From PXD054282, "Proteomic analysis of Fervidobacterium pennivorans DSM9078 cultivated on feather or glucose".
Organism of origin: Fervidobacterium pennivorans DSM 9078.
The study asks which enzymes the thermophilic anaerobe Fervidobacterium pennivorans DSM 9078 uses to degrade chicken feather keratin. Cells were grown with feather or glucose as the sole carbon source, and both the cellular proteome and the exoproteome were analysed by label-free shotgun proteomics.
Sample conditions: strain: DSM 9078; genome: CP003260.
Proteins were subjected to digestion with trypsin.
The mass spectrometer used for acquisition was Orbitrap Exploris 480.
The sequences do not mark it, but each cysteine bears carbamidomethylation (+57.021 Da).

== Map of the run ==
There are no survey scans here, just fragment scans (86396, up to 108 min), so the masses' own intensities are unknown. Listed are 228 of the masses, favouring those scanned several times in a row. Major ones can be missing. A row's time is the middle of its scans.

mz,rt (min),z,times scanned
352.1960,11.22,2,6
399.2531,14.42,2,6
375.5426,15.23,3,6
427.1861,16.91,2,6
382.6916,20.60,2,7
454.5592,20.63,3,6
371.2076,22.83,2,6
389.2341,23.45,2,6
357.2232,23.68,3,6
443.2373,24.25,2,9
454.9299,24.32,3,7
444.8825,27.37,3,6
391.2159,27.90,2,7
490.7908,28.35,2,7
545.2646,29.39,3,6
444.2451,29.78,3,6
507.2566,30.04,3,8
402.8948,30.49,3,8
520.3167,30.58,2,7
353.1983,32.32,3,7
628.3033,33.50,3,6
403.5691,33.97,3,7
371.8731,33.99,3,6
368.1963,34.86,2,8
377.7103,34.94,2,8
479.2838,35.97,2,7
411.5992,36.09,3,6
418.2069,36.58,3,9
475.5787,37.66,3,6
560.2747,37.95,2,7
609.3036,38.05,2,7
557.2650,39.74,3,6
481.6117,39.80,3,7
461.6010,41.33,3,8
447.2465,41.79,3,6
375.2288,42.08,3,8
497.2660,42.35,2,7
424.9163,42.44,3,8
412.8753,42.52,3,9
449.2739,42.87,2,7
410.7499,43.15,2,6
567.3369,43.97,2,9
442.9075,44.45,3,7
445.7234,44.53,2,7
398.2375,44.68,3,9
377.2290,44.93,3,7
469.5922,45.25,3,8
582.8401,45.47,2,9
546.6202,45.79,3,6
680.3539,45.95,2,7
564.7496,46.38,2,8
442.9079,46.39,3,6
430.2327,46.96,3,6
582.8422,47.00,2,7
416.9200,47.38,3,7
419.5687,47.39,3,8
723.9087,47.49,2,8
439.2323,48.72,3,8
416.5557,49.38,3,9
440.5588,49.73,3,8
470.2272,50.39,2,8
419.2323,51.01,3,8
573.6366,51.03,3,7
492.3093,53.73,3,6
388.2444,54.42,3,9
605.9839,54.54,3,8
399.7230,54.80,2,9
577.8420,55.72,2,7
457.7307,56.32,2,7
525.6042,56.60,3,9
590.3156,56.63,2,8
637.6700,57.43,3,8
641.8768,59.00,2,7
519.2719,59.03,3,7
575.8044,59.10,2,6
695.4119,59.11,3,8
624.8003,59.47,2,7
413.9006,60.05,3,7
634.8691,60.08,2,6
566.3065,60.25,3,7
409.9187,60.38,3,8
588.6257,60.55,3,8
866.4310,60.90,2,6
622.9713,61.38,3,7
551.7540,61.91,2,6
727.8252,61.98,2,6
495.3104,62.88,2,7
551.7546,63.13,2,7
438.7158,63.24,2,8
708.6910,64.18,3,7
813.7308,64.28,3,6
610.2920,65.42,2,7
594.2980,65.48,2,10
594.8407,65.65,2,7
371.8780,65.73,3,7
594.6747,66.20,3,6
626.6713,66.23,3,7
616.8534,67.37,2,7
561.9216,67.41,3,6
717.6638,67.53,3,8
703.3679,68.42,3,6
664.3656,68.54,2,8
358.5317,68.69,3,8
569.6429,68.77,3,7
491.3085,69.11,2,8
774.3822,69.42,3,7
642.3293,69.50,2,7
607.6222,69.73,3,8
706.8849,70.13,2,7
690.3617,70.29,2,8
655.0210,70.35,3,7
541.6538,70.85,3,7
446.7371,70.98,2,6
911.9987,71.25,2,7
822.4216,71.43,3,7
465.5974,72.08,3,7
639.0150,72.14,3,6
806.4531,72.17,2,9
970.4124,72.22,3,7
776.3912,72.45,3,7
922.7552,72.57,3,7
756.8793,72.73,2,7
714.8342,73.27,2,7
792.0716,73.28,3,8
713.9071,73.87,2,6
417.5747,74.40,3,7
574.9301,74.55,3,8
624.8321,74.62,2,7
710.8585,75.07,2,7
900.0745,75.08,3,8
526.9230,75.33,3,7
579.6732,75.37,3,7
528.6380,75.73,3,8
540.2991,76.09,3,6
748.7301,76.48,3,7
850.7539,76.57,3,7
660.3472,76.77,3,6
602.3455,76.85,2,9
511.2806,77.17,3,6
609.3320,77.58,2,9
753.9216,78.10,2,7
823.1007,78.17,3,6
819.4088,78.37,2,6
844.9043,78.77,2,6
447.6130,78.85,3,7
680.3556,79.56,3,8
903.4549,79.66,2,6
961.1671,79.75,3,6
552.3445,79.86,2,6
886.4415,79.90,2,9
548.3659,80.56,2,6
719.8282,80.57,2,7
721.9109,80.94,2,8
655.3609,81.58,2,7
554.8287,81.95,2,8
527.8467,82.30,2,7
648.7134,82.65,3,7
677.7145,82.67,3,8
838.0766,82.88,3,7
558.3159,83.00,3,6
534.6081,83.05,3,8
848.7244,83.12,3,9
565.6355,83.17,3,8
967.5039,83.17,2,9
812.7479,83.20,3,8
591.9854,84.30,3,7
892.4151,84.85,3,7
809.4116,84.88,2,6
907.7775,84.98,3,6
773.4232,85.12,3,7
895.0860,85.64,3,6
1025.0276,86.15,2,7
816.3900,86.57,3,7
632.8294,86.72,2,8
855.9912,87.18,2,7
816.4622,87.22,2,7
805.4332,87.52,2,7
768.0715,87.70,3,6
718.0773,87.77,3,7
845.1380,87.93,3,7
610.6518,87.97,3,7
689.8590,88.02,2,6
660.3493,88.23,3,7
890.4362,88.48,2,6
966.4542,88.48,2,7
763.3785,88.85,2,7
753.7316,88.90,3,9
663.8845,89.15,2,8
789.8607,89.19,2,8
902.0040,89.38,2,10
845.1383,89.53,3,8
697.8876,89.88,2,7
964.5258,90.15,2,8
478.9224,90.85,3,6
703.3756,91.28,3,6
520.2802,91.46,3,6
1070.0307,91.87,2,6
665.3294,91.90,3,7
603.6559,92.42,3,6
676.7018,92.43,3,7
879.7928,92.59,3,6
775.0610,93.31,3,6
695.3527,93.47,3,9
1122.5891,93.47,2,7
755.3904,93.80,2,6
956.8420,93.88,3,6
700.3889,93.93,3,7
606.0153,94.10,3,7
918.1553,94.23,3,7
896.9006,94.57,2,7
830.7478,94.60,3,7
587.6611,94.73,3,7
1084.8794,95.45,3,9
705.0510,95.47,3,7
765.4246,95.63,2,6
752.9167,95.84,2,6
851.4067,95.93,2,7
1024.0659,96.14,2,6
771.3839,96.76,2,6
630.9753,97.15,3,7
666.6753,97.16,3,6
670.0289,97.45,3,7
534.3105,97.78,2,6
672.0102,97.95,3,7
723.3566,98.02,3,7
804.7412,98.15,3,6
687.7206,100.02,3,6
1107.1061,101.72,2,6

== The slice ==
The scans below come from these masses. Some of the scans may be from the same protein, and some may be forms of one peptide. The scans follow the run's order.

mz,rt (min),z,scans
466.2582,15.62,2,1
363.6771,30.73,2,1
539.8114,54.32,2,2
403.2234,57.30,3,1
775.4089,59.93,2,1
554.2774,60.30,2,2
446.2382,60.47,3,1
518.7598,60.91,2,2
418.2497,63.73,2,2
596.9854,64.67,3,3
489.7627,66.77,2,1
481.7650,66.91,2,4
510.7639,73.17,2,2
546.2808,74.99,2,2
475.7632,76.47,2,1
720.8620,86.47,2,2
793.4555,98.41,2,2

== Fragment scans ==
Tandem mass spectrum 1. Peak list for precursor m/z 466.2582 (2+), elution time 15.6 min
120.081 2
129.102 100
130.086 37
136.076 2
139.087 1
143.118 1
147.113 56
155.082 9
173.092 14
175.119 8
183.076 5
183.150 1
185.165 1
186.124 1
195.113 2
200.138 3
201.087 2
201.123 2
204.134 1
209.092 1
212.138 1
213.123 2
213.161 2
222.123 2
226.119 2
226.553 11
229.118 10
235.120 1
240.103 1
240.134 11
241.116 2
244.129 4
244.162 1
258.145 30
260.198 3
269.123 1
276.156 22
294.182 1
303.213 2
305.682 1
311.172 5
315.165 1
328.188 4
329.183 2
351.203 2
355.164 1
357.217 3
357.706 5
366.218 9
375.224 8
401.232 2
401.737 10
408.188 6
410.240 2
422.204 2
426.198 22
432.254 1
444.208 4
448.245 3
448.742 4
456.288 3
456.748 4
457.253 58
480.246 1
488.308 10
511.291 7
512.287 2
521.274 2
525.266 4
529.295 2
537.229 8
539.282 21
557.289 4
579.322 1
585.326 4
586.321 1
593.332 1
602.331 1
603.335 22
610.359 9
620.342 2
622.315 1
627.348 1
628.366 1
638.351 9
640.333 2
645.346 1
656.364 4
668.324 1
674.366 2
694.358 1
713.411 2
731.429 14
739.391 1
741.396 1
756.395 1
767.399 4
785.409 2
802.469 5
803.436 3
First choice: EAKDLVEK (secure, 99%)
Ions assigned: 129.102 [y1-H2O+] | 130.086 [y1-NH3+] | 147.113 [y1+] | 173.092 [a2+] | 183.076 [b2-H2O+] | 185.165 [internal-LV-CO] | 200.138 [internal-AK] | 201.087 [b2+] | 201.123 [internal-DL-CO] | 213.161 [internal-LV] | 229.118 [internal-DL] | 244.129 [internal-KD] | 258.145 [y2-H2O+] | 276.156 [y2+] | 311.172 [b3-H2O+] | 315.165 [internal-AKD] | 328.188 [internal-DLV] | 329.183 [b3+] | 357.217 [y3-H2O+] | 357.706 [y6-NH3++] | 366.218 [y6++] | 375.224 [y3+] | 401.737 [y7++] | 426.198 [b4-H2O+] | 444.208 [b4+] | 457.253 [precursor-H2O++] | 488.308 [y4+] | 529.295 [a5+] | 539.282 [b5-H2O+] | 557.289 [b5+] | 585.326 [y5-H2O+] | 603.335 [y5+] | 628.366 [a6+] | 638.351 [b6-H2O+] | 656.364 [b6+] | 731.429 [y6+] | 767.399 [b7-H2O+] | 785.409 [b7+] | 802.469 [y7+]

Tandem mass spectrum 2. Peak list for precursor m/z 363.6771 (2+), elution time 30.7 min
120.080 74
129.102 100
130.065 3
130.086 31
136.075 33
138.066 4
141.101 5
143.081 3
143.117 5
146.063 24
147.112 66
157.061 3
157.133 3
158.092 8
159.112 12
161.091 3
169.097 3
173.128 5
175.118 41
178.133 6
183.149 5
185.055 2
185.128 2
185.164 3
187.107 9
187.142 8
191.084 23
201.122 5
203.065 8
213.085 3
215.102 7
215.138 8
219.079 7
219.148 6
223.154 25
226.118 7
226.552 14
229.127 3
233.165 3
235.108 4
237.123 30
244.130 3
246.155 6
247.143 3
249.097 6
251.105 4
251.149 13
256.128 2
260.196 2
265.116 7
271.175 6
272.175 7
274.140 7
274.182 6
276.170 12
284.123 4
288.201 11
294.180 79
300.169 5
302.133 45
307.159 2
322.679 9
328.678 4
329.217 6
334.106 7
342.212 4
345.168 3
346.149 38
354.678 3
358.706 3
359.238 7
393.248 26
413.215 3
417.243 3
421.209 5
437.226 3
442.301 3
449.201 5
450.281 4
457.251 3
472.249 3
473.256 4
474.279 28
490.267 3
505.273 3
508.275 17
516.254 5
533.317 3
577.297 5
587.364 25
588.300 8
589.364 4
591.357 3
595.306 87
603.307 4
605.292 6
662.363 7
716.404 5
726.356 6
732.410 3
First choice: unidentified

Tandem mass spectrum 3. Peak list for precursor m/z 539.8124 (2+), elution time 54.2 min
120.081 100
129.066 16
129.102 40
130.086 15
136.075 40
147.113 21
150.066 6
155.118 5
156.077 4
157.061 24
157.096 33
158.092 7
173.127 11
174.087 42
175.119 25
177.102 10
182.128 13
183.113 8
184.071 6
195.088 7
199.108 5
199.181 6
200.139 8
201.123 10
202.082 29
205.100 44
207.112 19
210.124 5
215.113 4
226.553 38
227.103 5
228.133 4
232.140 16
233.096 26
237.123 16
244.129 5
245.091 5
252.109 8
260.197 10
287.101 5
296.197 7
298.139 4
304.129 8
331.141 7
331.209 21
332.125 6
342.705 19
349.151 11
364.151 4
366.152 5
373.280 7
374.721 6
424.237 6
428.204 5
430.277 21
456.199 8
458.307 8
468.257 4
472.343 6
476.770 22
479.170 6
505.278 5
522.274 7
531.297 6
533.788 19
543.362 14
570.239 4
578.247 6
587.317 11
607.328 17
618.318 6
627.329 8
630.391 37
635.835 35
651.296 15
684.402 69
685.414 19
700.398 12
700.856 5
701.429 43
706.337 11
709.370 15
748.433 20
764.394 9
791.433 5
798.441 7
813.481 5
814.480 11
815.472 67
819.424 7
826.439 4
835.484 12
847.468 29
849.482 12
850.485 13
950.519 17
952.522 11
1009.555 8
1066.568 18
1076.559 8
First choice: KDTFDVLLK (favoured, 75%)
Ions assigned: 120.081 [F immonium] | 129.102 [y1-H2O+] | 130.086 [y1-NH3+] | 147.113 [y1+] | 227.103 [b2-NH3+] | 244.129 [b2+] | 260.197 [y2+] | 373.280 [y3+] | 472.343 [y4+] | 531.297 [precursor-NH3++] | 706.337 [b6+] | 791.433 [a7+] | 819.424 [b7+] | 835.484 [y7+] | 950.519 [y8+]

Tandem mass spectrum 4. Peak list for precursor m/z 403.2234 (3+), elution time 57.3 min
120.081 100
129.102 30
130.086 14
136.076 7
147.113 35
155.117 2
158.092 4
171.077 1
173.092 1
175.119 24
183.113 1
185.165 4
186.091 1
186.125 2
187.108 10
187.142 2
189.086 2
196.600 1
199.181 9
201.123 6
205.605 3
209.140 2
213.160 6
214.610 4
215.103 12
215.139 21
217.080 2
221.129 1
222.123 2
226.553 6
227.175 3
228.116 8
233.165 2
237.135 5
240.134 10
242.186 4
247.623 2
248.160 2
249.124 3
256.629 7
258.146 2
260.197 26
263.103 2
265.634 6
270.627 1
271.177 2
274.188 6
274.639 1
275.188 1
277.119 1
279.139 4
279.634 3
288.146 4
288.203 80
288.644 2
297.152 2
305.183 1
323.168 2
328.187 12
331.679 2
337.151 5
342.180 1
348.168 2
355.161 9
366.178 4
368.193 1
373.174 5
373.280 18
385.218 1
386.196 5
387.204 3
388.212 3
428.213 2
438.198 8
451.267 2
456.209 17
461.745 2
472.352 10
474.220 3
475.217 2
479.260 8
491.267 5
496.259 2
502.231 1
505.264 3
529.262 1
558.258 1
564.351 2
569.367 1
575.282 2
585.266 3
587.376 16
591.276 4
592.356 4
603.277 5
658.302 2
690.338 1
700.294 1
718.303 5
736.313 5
First choice: EKDTFDVLLK (secure, 99%)
Ions assigned: 120.081 [F immonium] | 129.102 [y1-H2O+] | 130.086 [y1-NH3+] | 147.113 [y1+] | 185.165 [internal-VL-CO] | 187.108 [internal-DV-CO] | 187.142 [y3++] | 189.086 [internal-DT-CO] | 199.181 [internal-LL-CO] | 213.160 [internal-VL] | 215.103 [internal-DV] | 217.080 [internal-DT] | 221.129 [internal-TF-CO] | 227.175 [internal-LL] | 240.134 [b2-H2O+] | 242.186 [y2-H2O+] | 249.124 [internal-TF] | 258.146 [b2+] | 260.197 [y2+] | 263.103 [internal-FD] | 328.187 [internal-DVL] | 355.161 [b3-H2O+] | 373.174 [b3+] | 373.280 [y3+] | 456.209 [b4-H2O+] | 472.352 [y4+] | 474.220 [b4+] | 569.367 [y5-H2O+] | 587.376 [y5+] | 603.277 [b5-H2O+] | 718.303 [b6-H2O+] | 736.313 [b6+]

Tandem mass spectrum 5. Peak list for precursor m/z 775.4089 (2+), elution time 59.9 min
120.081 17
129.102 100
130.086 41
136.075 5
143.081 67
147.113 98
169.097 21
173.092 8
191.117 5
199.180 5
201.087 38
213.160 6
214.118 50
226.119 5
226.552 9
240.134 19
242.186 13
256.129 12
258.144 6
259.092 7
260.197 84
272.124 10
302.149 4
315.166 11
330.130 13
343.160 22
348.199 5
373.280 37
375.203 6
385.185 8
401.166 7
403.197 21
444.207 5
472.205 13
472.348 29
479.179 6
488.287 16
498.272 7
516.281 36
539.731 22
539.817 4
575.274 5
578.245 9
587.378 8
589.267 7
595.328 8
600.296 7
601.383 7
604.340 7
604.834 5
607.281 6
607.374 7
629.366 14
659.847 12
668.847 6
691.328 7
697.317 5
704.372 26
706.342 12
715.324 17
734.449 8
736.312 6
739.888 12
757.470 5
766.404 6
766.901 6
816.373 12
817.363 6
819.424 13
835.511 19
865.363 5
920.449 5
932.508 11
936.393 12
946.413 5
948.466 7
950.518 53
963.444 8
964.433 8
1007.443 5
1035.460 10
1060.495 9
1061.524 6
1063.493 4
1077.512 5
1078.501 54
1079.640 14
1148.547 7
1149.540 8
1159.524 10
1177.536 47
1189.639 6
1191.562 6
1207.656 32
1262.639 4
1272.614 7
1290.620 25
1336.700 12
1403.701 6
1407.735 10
Relative to scan 4, the neutral mass is about 342.15 Da heavier. Shared peaks include that scan's y1+, y2+, y3+, y4+ and y5+. Shifted by that mass: scan 4's b2+ to 600.296 (b6+ here), b3+ to 715.324 (b7+ here), b4+ to 816.373 (b8+ here).
First choice: AAAEEKDTFDVLLK (secure, 99%)
Ions assigned: 120.081 [F immonium] | 129.102 [y1-H2O+] | 130.086 [y1-NH3+] | 143.081 [b2+] | 147.113 [y1+] | 173.092 [internal-AE-CO] | 201.087 [internal-AE] | 213.160 [internal-VL] | 214.118 [b3+] | 240.134 [internal-EK-H2O] | 242.186 [y2-H2O+] | 258.144 [internal-EK] | 259.092 [internal-EE] | 260.197 [y2+] | 272.124 [internal-AAE] | 315.166 [a4+] | 330.130 [internal-AEE] | 343.160 [b4+] | 373.280 [y3+] | 401.166 [internal-AAEE] | 444.207 [a5+] | 472.205 [b5+] | 472.348 [y4+] | 479.179 [internal-DTFD] | 587.378 [y5+] | 589.267 [b11++] | 595.328 [y10-H2O++] | 600.296 [b6+] | 659.847 [y11-H2O++] | 668.847 [y11++] | 697.317 [b7-H2O+] | 704.372 [y12++] | 715.324 [b7+] | 734.449 [y6+] | 739.888 [y13++] | 766.404 [precursor-H2O++] | 766.901 [precursor-NH3++] | 816.373 [b8+] | 932.508 [y8-H2O+] | 946.413 [b9-NH3+] | 950.518 [y8+] | 963.444 [b9+] | 1149.540 [a11+] | 1159.524 [b11-H2O+] | 1177.536 [b11+] | 1189.639 [y10-H2O+] | 1207.656 [y10+] | 1272.614 [b12-H2O+] | 1290.620 [b12+] | 1336.700 [y11+] | 1403.701 [b13+] | 1407.735 [y12+]

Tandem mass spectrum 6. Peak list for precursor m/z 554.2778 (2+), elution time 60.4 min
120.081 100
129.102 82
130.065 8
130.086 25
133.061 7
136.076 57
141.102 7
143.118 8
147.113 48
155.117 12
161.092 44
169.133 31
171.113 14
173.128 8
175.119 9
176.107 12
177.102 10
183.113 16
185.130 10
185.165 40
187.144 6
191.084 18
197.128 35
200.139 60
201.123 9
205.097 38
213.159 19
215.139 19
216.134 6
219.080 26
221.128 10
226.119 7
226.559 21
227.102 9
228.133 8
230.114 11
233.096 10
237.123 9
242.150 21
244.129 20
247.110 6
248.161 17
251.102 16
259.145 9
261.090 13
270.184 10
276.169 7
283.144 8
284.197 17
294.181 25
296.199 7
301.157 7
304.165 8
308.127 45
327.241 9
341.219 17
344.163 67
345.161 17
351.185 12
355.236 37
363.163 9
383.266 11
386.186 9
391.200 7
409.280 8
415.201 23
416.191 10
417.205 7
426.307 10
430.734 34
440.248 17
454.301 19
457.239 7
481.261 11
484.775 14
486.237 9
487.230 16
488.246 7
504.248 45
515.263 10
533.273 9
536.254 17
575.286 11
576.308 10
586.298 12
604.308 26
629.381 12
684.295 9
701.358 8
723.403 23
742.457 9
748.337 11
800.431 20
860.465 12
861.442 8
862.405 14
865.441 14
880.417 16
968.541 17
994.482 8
First choice: FGVSAAAPVM[Oxidation]AA (secure, 99%)
Ions assigned: 120.081 [F immonium] | 161.092 [y2+] | 177.102 [a2+] | 205.097 [b2+] | 230.114 [internal-SAA] | 244.129 [y3-CH4SO+] | 276.169 [a3+] | 304.165 [b3+] | 308.127 [y3+] | 344.163 [internal-PVM[Oxidation]] | 391.200 [b4+] | 415.201 [internal-APVM[Oxidation]] | 440.248 [y5-CH4SO+] | 504.248 [y5+] | 515.263 [b6-H2O+] | 533.273 [b6+] | 575.286 [y6+] | 586.298 [b7-H2O+] | 604.308 [b7+] | 701.358 [b8+] | 800.431 [b9+]

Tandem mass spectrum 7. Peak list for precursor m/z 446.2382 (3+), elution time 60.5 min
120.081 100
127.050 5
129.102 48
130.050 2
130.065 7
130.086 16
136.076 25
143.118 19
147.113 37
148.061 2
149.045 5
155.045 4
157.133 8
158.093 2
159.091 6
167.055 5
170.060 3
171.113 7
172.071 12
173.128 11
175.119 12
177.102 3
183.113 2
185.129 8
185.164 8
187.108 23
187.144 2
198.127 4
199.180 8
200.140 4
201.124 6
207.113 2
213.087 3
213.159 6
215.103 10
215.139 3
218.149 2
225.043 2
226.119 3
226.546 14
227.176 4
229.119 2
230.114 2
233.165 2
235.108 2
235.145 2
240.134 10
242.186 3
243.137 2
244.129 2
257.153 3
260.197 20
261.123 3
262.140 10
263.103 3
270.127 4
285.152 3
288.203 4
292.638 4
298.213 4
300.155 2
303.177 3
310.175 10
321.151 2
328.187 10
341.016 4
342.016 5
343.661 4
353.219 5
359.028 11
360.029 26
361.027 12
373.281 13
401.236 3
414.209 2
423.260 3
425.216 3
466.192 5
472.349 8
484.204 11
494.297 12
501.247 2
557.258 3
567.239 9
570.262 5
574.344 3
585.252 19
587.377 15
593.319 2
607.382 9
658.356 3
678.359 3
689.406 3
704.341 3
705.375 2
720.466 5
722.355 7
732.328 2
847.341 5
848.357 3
Relative to scan 4, the neutral mass is about 129.04 Da heavier. Recurring here: scan 4's y1+, y2+, y3+, y3++, y4+ and y5+.
First choice: EEKDTFDVLLK (secure, 99%)
Ions assigned: 120.081 [F immonium] | 129.102 [y1-H2O+] | 130.086 [y1-NH3+] | 147.113 [y1+] | 187.144 [y3++] | 242.186 [y2-H2O+] | 260.197 [y2+] | 328.187 [internal-DVL] | 373.281 [y3+] | 472.349 [y4+] | 484.204 [b4-H2O+] | 585.252 [b5-H2O+] | 587.377 [y5+] | 847.341 [b7-H2O+]

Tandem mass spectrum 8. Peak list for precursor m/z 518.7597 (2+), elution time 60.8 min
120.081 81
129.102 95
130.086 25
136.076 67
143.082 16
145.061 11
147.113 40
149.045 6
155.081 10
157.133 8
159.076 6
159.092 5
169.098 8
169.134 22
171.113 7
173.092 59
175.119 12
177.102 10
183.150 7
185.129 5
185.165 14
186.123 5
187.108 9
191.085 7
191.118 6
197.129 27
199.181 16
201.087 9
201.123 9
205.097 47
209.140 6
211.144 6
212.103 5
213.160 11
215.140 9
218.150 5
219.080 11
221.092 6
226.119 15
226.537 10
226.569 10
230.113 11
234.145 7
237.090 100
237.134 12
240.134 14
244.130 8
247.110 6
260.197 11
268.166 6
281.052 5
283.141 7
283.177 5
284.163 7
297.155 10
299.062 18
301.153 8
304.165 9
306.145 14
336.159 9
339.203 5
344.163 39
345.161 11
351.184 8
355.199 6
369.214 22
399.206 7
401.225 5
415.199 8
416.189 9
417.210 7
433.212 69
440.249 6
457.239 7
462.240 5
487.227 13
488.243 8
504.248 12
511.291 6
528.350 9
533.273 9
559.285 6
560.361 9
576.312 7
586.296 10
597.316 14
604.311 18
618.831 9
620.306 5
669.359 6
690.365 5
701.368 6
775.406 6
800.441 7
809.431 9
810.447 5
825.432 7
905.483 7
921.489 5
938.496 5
Relative to scan 6, this peptide measures about 71.04 Da lighter. Shared peaks include that scan's b2+, b3+, b6+, b7+ and b8+. Moved by the same mass: that scan's y3+ to 237.090 (y2+ here), y5+ to 433.212 (y4+ here), y6+ to 504.248 (y5+ here).
First choice: FGVSAAAPVM[Oxidation]A (secure, 99%)
Ions assigned: 120.081 [F immonium] | 173.092 [y2-CH4SO+] | 177.102 [a2+] | 205.097 [b2+] | 212.103 [internal-SAA-H2O] | 219.080 [y2-H2O+] | 226.119 [internal-GVS-H2O] | 230.113 [internal-SAA] | 237.090 [y2+] | 240.134 [internal-AAP] | 244.130 [internal-GVS] | 268.166 [internal-APV] | 301.153 [internal-SAAA] | 304.165 [b3+] | 336.159 [y3+] | 339.203 [internal-AAPV] | 344.163 [internal-PVM[Oxidation]] | 369.214 [y4-CH4SO+] | 415.199 [y4-H2O+] | 433.212 [y4+] | 440.249 [y5-CH4SO+] | 462.240 [b5+] | 504.248 [y5+] | 511.291 [y6-CH4SO+] | 533.273 [b6+] | 576.312 [a7+] | 586.296 [b7-H2O+] | 604.311 [b7+] | 669.359 [y8-CH4SO+] | 701.368 [b8+]

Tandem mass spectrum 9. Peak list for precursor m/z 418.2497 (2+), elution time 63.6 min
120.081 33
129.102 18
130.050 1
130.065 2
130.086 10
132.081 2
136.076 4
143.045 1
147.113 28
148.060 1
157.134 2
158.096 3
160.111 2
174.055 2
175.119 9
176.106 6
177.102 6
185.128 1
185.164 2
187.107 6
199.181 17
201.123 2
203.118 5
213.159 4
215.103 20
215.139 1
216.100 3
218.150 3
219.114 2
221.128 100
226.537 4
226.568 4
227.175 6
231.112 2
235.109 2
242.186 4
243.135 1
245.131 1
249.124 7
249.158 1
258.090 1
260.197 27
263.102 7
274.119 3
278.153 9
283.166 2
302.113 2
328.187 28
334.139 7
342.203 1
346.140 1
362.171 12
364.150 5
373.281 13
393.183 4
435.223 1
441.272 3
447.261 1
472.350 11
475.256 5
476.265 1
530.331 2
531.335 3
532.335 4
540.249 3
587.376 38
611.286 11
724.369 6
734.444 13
Compared with scan 4, the neutral mass is about 372.16 Da lighter. Shared peaks include scan 4's y1+, y2+, y3+, y4+ and y5+. Moved by the same mass: scan 4's b6+ to 364.150 (b3+ here).
First choice: TFDVLLK (secure, 99%)
Ions assigned: 120.081 [F immonium] | 129.102 [y1-H2O+] | 130.086 [y1-NH3+] | 147.113 [y1+] | 185.164 [internal-VL-CO] | 187.107 [internal-DV-CO] | 199.181 [internal-LL-CO] | 213.159 [internal-VL] | 215.103 [internal-DV] | 221.128 [a2+] | 227.175 [internal-LL] | 231.112 [b2-H2O+] | 235.109 [internal-FD-CO] | 242.186 [y2-H2O+] | 249.124 [b2+] | 260.197 [y2+] | 263.102 [internal-FD] | 328.187 [internal-DVL] | 346.140 [b3-H2O+] | 362.171 [internal-FDV] | 364.150 [b3+] | 373.281 [y3+] | 441.272 [internal-DVLL] | 472.350 [y4+] | 475.256 [internal-FDVL] | 587.376 [y5+] | 734.444 [y6+]

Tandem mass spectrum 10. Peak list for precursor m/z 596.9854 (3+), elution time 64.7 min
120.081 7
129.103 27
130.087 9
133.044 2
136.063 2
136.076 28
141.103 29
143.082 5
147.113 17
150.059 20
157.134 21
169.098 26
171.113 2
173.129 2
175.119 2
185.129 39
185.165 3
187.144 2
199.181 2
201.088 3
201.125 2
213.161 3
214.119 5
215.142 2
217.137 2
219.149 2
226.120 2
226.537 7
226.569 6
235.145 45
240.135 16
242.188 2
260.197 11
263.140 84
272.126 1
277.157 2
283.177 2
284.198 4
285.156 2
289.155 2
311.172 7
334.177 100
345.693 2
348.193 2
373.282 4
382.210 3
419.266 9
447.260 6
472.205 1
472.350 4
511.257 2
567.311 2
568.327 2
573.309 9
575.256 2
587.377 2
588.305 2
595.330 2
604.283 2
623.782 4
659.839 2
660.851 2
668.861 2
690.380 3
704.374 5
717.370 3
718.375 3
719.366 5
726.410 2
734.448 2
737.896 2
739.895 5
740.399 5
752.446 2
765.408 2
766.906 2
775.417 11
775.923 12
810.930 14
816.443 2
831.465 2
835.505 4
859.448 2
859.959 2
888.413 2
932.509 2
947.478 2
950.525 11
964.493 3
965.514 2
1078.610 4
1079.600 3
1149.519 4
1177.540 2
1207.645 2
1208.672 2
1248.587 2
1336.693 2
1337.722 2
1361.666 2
Relative to scan 5, the neutral mass is about 239.13 Da heavier. Shared peaks include scan 5's y4+, y5+, y6+, y8+, y11+, y11++, y12++ and y13++. Moved by the same mass: scan 5's b2+ to 382.210 (b5+ here).
First choice: APAAAAEEKDTFDVLLK (secure, 99%)
Ions assigned: 120.081 [F immonium] | 129.103 [y1-H2O+] | 130.087 [y1-NH3+] | 141.103 [a2+] | 147.113 [y1+] | 169.098 [b2+] | 187.144 [y3++] | 214.119 [internal-AAA] | 240.135 [b3+] | 242.188 [y2-H2O+] | 260.197 [y2+] | 272.126 [internal-AAE] | 283.177 [a4+] | 285.156 [internal-AAAA] | 311.172 [b4+] | 373.282 [y3+] | 382.210 [b5+] | 472.350 [y4+] | 573.309 [y16+++] | 587.377 [y5+] | 595.330 [y10-H2O++] | 668.861 [y11++] | 704.374 [y12++] | 734.448 [y6+] | 739.895 [y13++] | 740.399 [y13++ M+1] | 775.417 [y14++] | 775.923 [y14++ M+1] | 810.930 [y15++] | 932.509 [y8-H2O+] | 950.525 [y8+] | 1078.610 [y9+] | 1336.693 [y11+]

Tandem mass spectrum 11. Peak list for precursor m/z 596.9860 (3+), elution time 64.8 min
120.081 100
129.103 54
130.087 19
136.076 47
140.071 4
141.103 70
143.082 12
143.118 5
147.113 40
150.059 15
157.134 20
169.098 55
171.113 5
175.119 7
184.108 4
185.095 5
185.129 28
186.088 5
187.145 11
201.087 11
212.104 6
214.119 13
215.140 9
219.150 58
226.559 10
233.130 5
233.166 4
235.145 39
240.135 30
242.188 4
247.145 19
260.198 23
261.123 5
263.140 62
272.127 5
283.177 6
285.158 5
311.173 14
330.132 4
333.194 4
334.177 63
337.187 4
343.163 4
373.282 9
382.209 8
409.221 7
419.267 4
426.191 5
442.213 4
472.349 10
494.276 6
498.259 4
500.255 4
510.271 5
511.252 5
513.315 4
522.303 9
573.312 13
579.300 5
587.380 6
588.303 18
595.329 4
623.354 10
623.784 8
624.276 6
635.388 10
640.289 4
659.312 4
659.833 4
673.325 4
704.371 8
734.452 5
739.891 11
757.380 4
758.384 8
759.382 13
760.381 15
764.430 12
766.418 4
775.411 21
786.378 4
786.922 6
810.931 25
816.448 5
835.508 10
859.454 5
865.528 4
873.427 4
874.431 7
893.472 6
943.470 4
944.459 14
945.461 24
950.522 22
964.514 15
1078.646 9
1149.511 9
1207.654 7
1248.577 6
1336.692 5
The same precursor as scan 10 and at about the same time. Shared peaks include scan 10's y5+, y6+, y8+, y11+, y12++, y13++, y14++ and y15++.
First choice: APAAAAEEKDTFDVLLK (secure, 99%)
Ions assigned: 120.081 [F immonium] | 129.103 [y1-H2O+] | 130.087 [y1-NH3+] | 141.103 [a2+] | 147.113 [y1+] | 169.098 [b2+] | 187.145 [y3++] | 214.119 [internal-AAA] | 240.135 [b3+] | 242.188 [y2-H2O+] | 260.198 [y2+] | 272.127 [internal-AAE] | 283.177 [a4+] | 285.158 [internal-AAAA] | 311.173 [b4+] | 330.132 [internal-AEE] | 343.163 [internal-AAAE] | 373.282 [y3+] | 382.209 [b5+] | 472.349 [y4+] | 511.252 [internal-PAAAAE] | 587.380 [y5+] | 595.329 [y10-H2O++] | 704.371 [y12++] | 734.452 [y6+] | 739.891 [y13++] | 775.411 [y14++] | 810.931 [y15++] | 859.454 [y16++] | 950.522 [y8+] | 1207.654 [y10+] | 1336.692 [y11+]

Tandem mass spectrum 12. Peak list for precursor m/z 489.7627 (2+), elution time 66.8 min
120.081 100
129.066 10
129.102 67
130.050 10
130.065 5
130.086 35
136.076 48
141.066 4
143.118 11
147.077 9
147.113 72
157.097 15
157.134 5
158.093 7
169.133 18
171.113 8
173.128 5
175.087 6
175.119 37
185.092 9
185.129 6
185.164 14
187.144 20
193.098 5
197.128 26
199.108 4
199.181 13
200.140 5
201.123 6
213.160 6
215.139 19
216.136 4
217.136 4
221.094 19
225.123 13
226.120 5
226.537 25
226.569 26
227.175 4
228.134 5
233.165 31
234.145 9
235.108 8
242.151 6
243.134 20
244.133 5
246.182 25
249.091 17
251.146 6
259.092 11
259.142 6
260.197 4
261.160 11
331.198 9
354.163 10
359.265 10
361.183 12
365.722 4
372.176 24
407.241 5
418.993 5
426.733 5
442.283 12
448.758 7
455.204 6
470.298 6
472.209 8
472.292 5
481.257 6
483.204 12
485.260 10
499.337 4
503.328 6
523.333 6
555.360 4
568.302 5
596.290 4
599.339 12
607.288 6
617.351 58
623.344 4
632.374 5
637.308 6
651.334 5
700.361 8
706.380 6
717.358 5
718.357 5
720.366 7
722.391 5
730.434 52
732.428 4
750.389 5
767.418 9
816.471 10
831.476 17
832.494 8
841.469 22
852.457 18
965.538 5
First choice: M[Oxidation]TLEELVK (secure, 99%)
Ions assigned: 129.102 [y1-H2O+] | 130.086 [y1-NH3+] | 147.113 [y1+] | 185.092 [b2-CH4SO+] | 221.094 [a2+] | 246.182 [y2+] | 249.091 [b2+] | 354.163 [internal-LEE-H2O] | 359.265 [y3+] | 365.722 [y6++] | 372.176 [internal-LEE] | 407.241 [y7-H2O++] | 470.298 [y4-H2O+] | 485.260 [internal-LEEL] | 599.339 [y5-H2O+] | 617.351 [y5+] | 730.434 [y6+] | 831.476 [y7+]

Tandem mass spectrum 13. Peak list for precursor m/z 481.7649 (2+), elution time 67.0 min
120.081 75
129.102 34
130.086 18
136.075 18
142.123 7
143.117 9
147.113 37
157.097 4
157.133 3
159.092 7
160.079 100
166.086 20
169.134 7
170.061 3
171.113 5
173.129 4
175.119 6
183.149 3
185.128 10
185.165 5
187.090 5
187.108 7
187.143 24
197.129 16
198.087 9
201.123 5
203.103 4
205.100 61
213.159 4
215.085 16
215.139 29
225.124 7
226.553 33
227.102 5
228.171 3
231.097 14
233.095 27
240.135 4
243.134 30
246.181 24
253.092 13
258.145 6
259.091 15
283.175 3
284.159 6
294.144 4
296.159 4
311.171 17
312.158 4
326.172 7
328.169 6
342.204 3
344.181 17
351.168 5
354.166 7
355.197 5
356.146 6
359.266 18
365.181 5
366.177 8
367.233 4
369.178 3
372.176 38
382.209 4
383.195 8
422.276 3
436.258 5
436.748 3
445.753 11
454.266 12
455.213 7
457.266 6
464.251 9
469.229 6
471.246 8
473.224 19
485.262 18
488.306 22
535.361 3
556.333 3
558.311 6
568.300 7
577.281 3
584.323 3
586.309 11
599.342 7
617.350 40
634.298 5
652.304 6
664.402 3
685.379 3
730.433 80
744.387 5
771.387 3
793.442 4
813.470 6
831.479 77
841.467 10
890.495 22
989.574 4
Compared with scan 12, the neutral mass is about 16.00 Da lighter. The peaks in common include scan 12's y1+, y2+, y3+, y5+, y6+ and y7+. Moved by the same mass: scan 12's b2+ to 233.095.
First choice: MTLEELVK (secure, 99%)
Ions assigned: 129.102 [y1-H2O+] | 130.086 [y1-NH3+] | 147.113 [y1+] | 205.100 [a2+] | 215.085 [b2-H2O+] | 228.171 [y2-H2O+] | 233.095 [b2+] | 246.181 [y2+] | 328.169 [b3-H2O+] | 342.204 [internal-ELV] | 354.166 [internal-LEE-H2O] | 359.266 [y3+] | 372.176 [internal-LEE] | 471.246 [internal-EELV] | 473.224 [internal-TLEE] | 485.262 [internal-LEEL] | 488.306 [y4+] | 599.342 [y5-H2O+] | 617.350 [y5+] | 730.433 [y6+] | 813.470 [y7-H2O+] | 831.479 [y7+]
Further peaks fit a co-eluting peptide: LTELVPEELKFK/3 at m/z 482.61, with 215.139 [b2+] | 344.181 [b3+] | 422.276 [y3+] | 457.266 [b4+] | 535.361 [y4+] | 556.333 [b5+] | 664.402 [y5+] | 793.442 [y6+] | 890.495 [y7+]

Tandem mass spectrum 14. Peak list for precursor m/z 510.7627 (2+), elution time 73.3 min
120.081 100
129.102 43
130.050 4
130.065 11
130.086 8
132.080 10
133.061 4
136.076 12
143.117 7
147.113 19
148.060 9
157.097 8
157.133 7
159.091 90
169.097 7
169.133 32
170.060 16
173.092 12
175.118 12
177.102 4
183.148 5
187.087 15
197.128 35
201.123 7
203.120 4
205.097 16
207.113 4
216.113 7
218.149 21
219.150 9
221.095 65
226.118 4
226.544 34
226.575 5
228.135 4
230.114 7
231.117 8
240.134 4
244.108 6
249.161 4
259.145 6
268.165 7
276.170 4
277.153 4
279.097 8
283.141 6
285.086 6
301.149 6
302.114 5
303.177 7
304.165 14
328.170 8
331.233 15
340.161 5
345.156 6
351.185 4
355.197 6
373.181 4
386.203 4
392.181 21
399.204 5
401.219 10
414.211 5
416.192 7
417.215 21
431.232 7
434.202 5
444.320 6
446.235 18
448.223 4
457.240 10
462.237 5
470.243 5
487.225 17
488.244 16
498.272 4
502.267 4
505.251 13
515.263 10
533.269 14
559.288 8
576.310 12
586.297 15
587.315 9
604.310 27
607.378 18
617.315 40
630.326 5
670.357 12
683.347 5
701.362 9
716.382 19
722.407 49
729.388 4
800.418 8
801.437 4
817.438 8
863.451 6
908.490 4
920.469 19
Against scan 8, the neutral mass is about 15.99 Da lighter. Recurring here: scan 8's b2+, b3+, b5+, b6+, b7+ and b8+. Moved by the same mass: that scan's y2+ to 221.095, y4+ to 417.215.
First choice: FGVSAAAPVMA (secure, 99%)
Ions assigned: 120.081 [F immonium] | 177.102 [a2+] | 187.087 [b2-H2O+] | 205.097 [b2+] | 221.095 [y2+] | 230.114 [internal-SAA] | 240.134 [internal-AAP] | 268.165 [internal-APV] | 276.170 [a3+] | 301.149 [internal-SAAA] | 304.165 [b3+] | 328.170 [internal-PVM] | 373.181 [b4-H2O+] | 399.204 [y4-H2O+] | 417.215 [y4+] | 462.237 [b5+] | 515.263 [b6-H2O+] | 533.269 [b6+] | 559.288 [y6+] | 576.310 [a7+] | 586.297 [b7-H2O+] | 604.310 [b7+] | 630.326 [y7+] | 683.347 [b8-H2O+] | 701.362 [b8+]

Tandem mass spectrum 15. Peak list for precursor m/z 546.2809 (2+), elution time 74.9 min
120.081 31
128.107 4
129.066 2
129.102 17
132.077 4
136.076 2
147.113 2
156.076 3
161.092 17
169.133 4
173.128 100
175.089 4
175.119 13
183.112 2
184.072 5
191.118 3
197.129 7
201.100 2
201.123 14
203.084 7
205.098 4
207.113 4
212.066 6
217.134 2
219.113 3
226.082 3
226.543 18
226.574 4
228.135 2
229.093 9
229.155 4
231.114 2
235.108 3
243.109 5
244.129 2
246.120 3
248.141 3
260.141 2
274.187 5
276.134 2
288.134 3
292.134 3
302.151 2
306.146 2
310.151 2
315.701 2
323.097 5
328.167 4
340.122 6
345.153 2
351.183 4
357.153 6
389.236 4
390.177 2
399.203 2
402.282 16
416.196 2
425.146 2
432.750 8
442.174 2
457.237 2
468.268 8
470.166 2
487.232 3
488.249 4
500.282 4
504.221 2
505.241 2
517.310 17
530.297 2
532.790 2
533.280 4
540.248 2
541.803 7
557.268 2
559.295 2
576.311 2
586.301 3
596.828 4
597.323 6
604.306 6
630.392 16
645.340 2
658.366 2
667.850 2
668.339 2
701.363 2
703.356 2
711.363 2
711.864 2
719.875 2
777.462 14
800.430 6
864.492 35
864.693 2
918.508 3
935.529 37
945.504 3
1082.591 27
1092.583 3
Against scan 6, this peptide measures about 15.99 Da lighter. The peaks in common include that scan's b2+, b6+, b7+, b8+, b9+ and y2+. Shifted by that mass: scan 6's y3+ to 292.134, y5+ to 488.249, y6+ to 559.295.
First choice: FGVSAAAPVMAA (favoured, 65%)
Ions assigned: 120.081 [F immonium] | 161.092 [y2+] | 205.098 [b2+] | 292.134 [y3+] | 488.249 [y5+] | 533.280 [b6+] | 559.295 [y6+] | 576.311 [a7+] | 586.301 [b7-H2O+] | 604.306 [b7+] | 701.363 [b8+] | 800.430 [b9+]

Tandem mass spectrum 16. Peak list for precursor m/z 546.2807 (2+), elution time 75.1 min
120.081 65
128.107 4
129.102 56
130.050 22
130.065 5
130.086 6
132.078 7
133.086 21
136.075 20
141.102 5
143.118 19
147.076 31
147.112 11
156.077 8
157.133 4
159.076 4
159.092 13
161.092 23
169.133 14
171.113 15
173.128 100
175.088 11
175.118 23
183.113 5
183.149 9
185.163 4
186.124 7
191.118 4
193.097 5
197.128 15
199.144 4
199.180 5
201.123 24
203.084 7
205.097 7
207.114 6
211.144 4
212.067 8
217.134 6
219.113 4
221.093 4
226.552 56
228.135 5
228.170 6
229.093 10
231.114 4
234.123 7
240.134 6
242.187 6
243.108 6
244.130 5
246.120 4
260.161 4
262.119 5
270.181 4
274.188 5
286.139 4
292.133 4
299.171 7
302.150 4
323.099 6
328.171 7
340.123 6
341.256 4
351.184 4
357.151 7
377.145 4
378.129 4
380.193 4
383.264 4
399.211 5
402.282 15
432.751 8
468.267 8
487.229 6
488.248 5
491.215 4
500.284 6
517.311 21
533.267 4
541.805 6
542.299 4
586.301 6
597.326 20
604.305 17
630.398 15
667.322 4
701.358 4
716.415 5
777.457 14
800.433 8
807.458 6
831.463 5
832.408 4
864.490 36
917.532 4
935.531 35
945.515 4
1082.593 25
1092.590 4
Relative to scan 6, the neutral mass is about 15.99 Da lighter. Recurring here: that scan's b2+, b6+, b7+, b8+, b9+ and y2+. Shifted by that mass: scan 6's y3+ to 292.133, y5+ to 488.248.
First choice: FGVSAAAPVMAA (favoured, 65%)
Ions assigned: 120.081 [F immonium] | 161.092 [y2+] | 205.097 [b2+] | 292.133 [y3+] | 488.248 [y5+] | 533.267 [b6+] | 586.301 [b7-H2O+] | 604.305 [b7+] | 701.358 [b8+] | 800.433 [b9+]

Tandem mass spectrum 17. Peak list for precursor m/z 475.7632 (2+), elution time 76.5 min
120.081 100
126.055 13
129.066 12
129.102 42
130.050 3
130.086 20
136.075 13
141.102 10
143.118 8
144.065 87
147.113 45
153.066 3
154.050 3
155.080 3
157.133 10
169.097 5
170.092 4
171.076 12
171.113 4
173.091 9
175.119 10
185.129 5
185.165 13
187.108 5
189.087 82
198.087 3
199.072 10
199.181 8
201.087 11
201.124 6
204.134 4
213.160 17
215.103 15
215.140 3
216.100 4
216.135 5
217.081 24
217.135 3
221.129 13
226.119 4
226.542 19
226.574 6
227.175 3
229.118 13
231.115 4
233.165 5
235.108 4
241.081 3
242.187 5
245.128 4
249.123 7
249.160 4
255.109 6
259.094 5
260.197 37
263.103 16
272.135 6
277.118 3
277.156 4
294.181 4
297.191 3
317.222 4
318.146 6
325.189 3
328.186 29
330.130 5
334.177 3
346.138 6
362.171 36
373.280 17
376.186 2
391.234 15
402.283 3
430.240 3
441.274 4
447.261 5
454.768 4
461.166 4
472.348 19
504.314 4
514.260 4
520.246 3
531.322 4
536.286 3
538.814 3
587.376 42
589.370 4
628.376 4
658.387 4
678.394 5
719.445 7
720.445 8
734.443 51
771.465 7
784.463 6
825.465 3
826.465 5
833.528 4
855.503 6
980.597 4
Relative to scan 9, the neutral mass is about 115.03 Da heavier. The peaks in common include scan 9's y1+, y2+, y3+, y4+, y5+ and y6+.
First choice: DTFDVLLK (secure, 99%)
Ions assigned: 120.081 [F immonium] | 129.102 [y1-H2O+] | 130.086 [y1-NH3+] | 147.113 [y1+] | 189.087 [a2+] | 199.072 [b2-H2O+] | 217.081 [b2+] | 242.187 [y2-H2O+] | 260.197 [y2+] | 328.186 [internal-DVL] | 346.138 [b3-H2O+] | 362.171 [internal-FDV] | 373.280 [y3+] | 461.166 [b4-H2O+] | 472.348 [y4+] | 587.376 [y5+] | 734.443 [y6+]

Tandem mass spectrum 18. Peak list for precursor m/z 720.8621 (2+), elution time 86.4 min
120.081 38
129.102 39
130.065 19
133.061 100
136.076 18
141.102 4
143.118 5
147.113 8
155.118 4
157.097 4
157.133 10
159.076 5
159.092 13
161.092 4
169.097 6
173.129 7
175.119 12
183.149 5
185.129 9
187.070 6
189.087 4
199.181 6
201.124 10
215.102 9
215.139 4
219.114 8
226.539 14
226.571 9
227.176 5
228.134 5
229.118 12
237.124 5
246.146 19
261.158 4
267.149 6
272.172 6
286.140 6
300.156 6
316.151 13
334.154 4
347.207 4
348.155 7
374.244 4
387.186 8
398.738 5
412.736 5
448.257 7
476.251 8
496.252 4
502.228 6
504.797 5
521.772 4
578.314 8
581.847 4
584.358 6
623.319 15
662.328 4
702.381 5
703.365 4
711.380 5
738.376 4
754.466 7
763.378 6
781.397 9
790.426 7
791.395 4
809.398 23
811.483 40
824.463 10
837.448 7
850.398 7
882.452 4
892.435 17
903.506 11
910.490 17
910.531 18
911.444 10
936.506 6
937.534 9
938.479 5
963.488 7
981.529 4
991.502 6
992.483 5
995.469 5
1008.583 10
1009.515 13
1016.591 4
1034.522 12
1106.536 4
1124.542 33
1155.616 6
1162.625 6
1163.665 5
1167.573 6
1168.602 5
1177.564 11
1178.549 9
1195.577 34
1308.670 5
First choice: unidentified

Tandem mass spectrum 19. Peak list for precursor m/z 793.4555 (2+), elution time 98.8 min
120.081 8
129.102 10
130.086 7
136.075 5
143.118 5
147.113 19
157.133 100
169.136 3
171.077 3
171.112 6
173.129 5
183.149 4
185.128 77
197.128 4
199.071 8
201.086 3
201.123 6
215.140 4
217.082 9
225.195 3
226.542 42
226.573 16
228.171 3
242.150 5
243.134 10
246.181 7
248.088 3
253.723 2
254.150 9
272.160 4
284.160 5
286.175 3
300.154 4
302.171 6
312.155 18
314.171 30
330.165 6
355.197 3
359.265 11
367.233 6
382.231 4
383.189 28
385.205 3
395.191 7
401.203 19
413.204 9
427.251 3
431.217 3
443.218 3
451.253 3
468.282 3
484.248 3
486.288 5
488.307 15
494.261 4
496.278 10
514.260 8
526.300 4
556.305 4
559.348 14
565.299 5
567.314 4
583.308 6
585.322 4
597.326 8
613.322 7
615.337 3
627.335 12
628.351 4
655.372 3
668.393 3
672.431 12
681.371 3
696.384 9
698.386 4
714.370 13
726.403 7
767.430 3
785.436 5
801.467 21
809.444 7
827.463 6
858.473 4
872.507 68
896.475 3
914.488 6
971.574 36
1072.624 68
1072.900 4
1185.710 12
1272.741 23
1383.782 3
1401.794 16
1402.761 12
First choice: AIESLTVAELAELVK (secure, 99%)
Ions assigned: 129.102 [y1-H2O+] | 130.086 [y1-NH3+] | 143.118 [internal-VA-CO] | 147.113 [y1+] | 157.133 [a2+] | 171.112 [internal-VA] | 173.129 [internal-SL-CO] | 185.128 [b2+] | 197.128 [internal-LT-H2O] | 199.071 [internal-ES-H2O] | 201.086 [internal-AE] | 201.123 [internal-SL] | 215.140 [internal-LT] | 217.082 [internal-ES] | 228.171 [y2-H2O+] | 243.134 [internal-IE] | 246.181 [y2+] | 254.150 [internal-TVA-H2O] | 272.160 [internal-TVA] | 284.160 [internal-SLT-H2O] | 286.175 [a3+] | 300.154 [internal-VAE] | 302.171 [internal-SLT] | 312.155 [internal-IES-H2O] | 314.171 [b3+] | 330.165 [internal-IES] | 359.265 [y3+] | 383.189 [b4-H2O+] | 385.205 [internal-AELA] | 401.203 [b4+] | 427.251 [internal-LAEL] | 486.288 [y9++] | 488.307 [y4+] | 496.278 [b5-H2O+] | 559.348 [y5+] | 597.326 [b6-H2O+] | 615.337 [b6+] | 672.431 [y6+] | 696.384 [b7-H2O+] | 767.430 [b8-H2O+] | 785.436 [b8+] | 801.467 [y7+] | 872.507 [y8+] | 896.475 [b9-H2O+] | 914.488 [b9+] | 971.574 [y9+] | 1072.624 [y10+] | 1185.710 [y11+] | 1272.741 [y12+] | 1383.782 [y13-H2O+] | 1401.794 [y13+]

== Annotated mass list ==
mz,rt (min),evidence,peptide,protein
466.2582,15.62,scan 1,EAKDLVEK,rplL
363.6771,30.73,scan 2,no label,-
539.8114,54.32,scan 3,KDTFDVLLK (uncertain),"rplL, if the peptide is right"
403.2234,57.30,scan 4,EKDTFDVLLK,rplL
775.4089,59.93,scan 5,AAAEEKDTFDVLLK,rplL
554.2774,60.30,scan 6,FGVSAAAPVM[Oxidation]AA,rplL
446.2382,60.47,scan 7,EEKDTFDVLLK,rplL
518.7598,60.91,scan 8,FGVSAAAPVM[Oxidation]A,rplL
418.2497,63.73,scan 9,TFDVLLK,rplL
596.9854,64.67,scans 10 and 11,APAAAAEEKDTFDVLLK,rplL
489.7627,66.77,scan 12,M[Oxidation]TLEELVK,rplL
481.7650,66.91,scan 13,MTLEELVK,rplL
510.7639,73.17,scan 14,FGVSAAAPVMA,rplL
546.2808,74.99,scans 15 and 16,FGVSAAAPVMAA (uncertain),"rplL, if the peptide is right"
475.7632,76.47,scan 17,DTFDVLLK,rplL
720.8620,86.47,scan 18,no label,-
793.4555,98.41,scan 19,AIESLTVAELAELVK,rplL

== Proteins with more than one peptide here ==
- Scans 1, 4, 5, 6, 7, 8, 9, 10, 11, 12, 13, 14, 17 and 19: 11 peptides of Large ribosomal subunit protein bL12 (rplL, H9UF10). These scans cover residues 1-23, 29-40, 49-65 and 88-95 of its 129 residues. Scans 3, 15 and 16 may belong here too.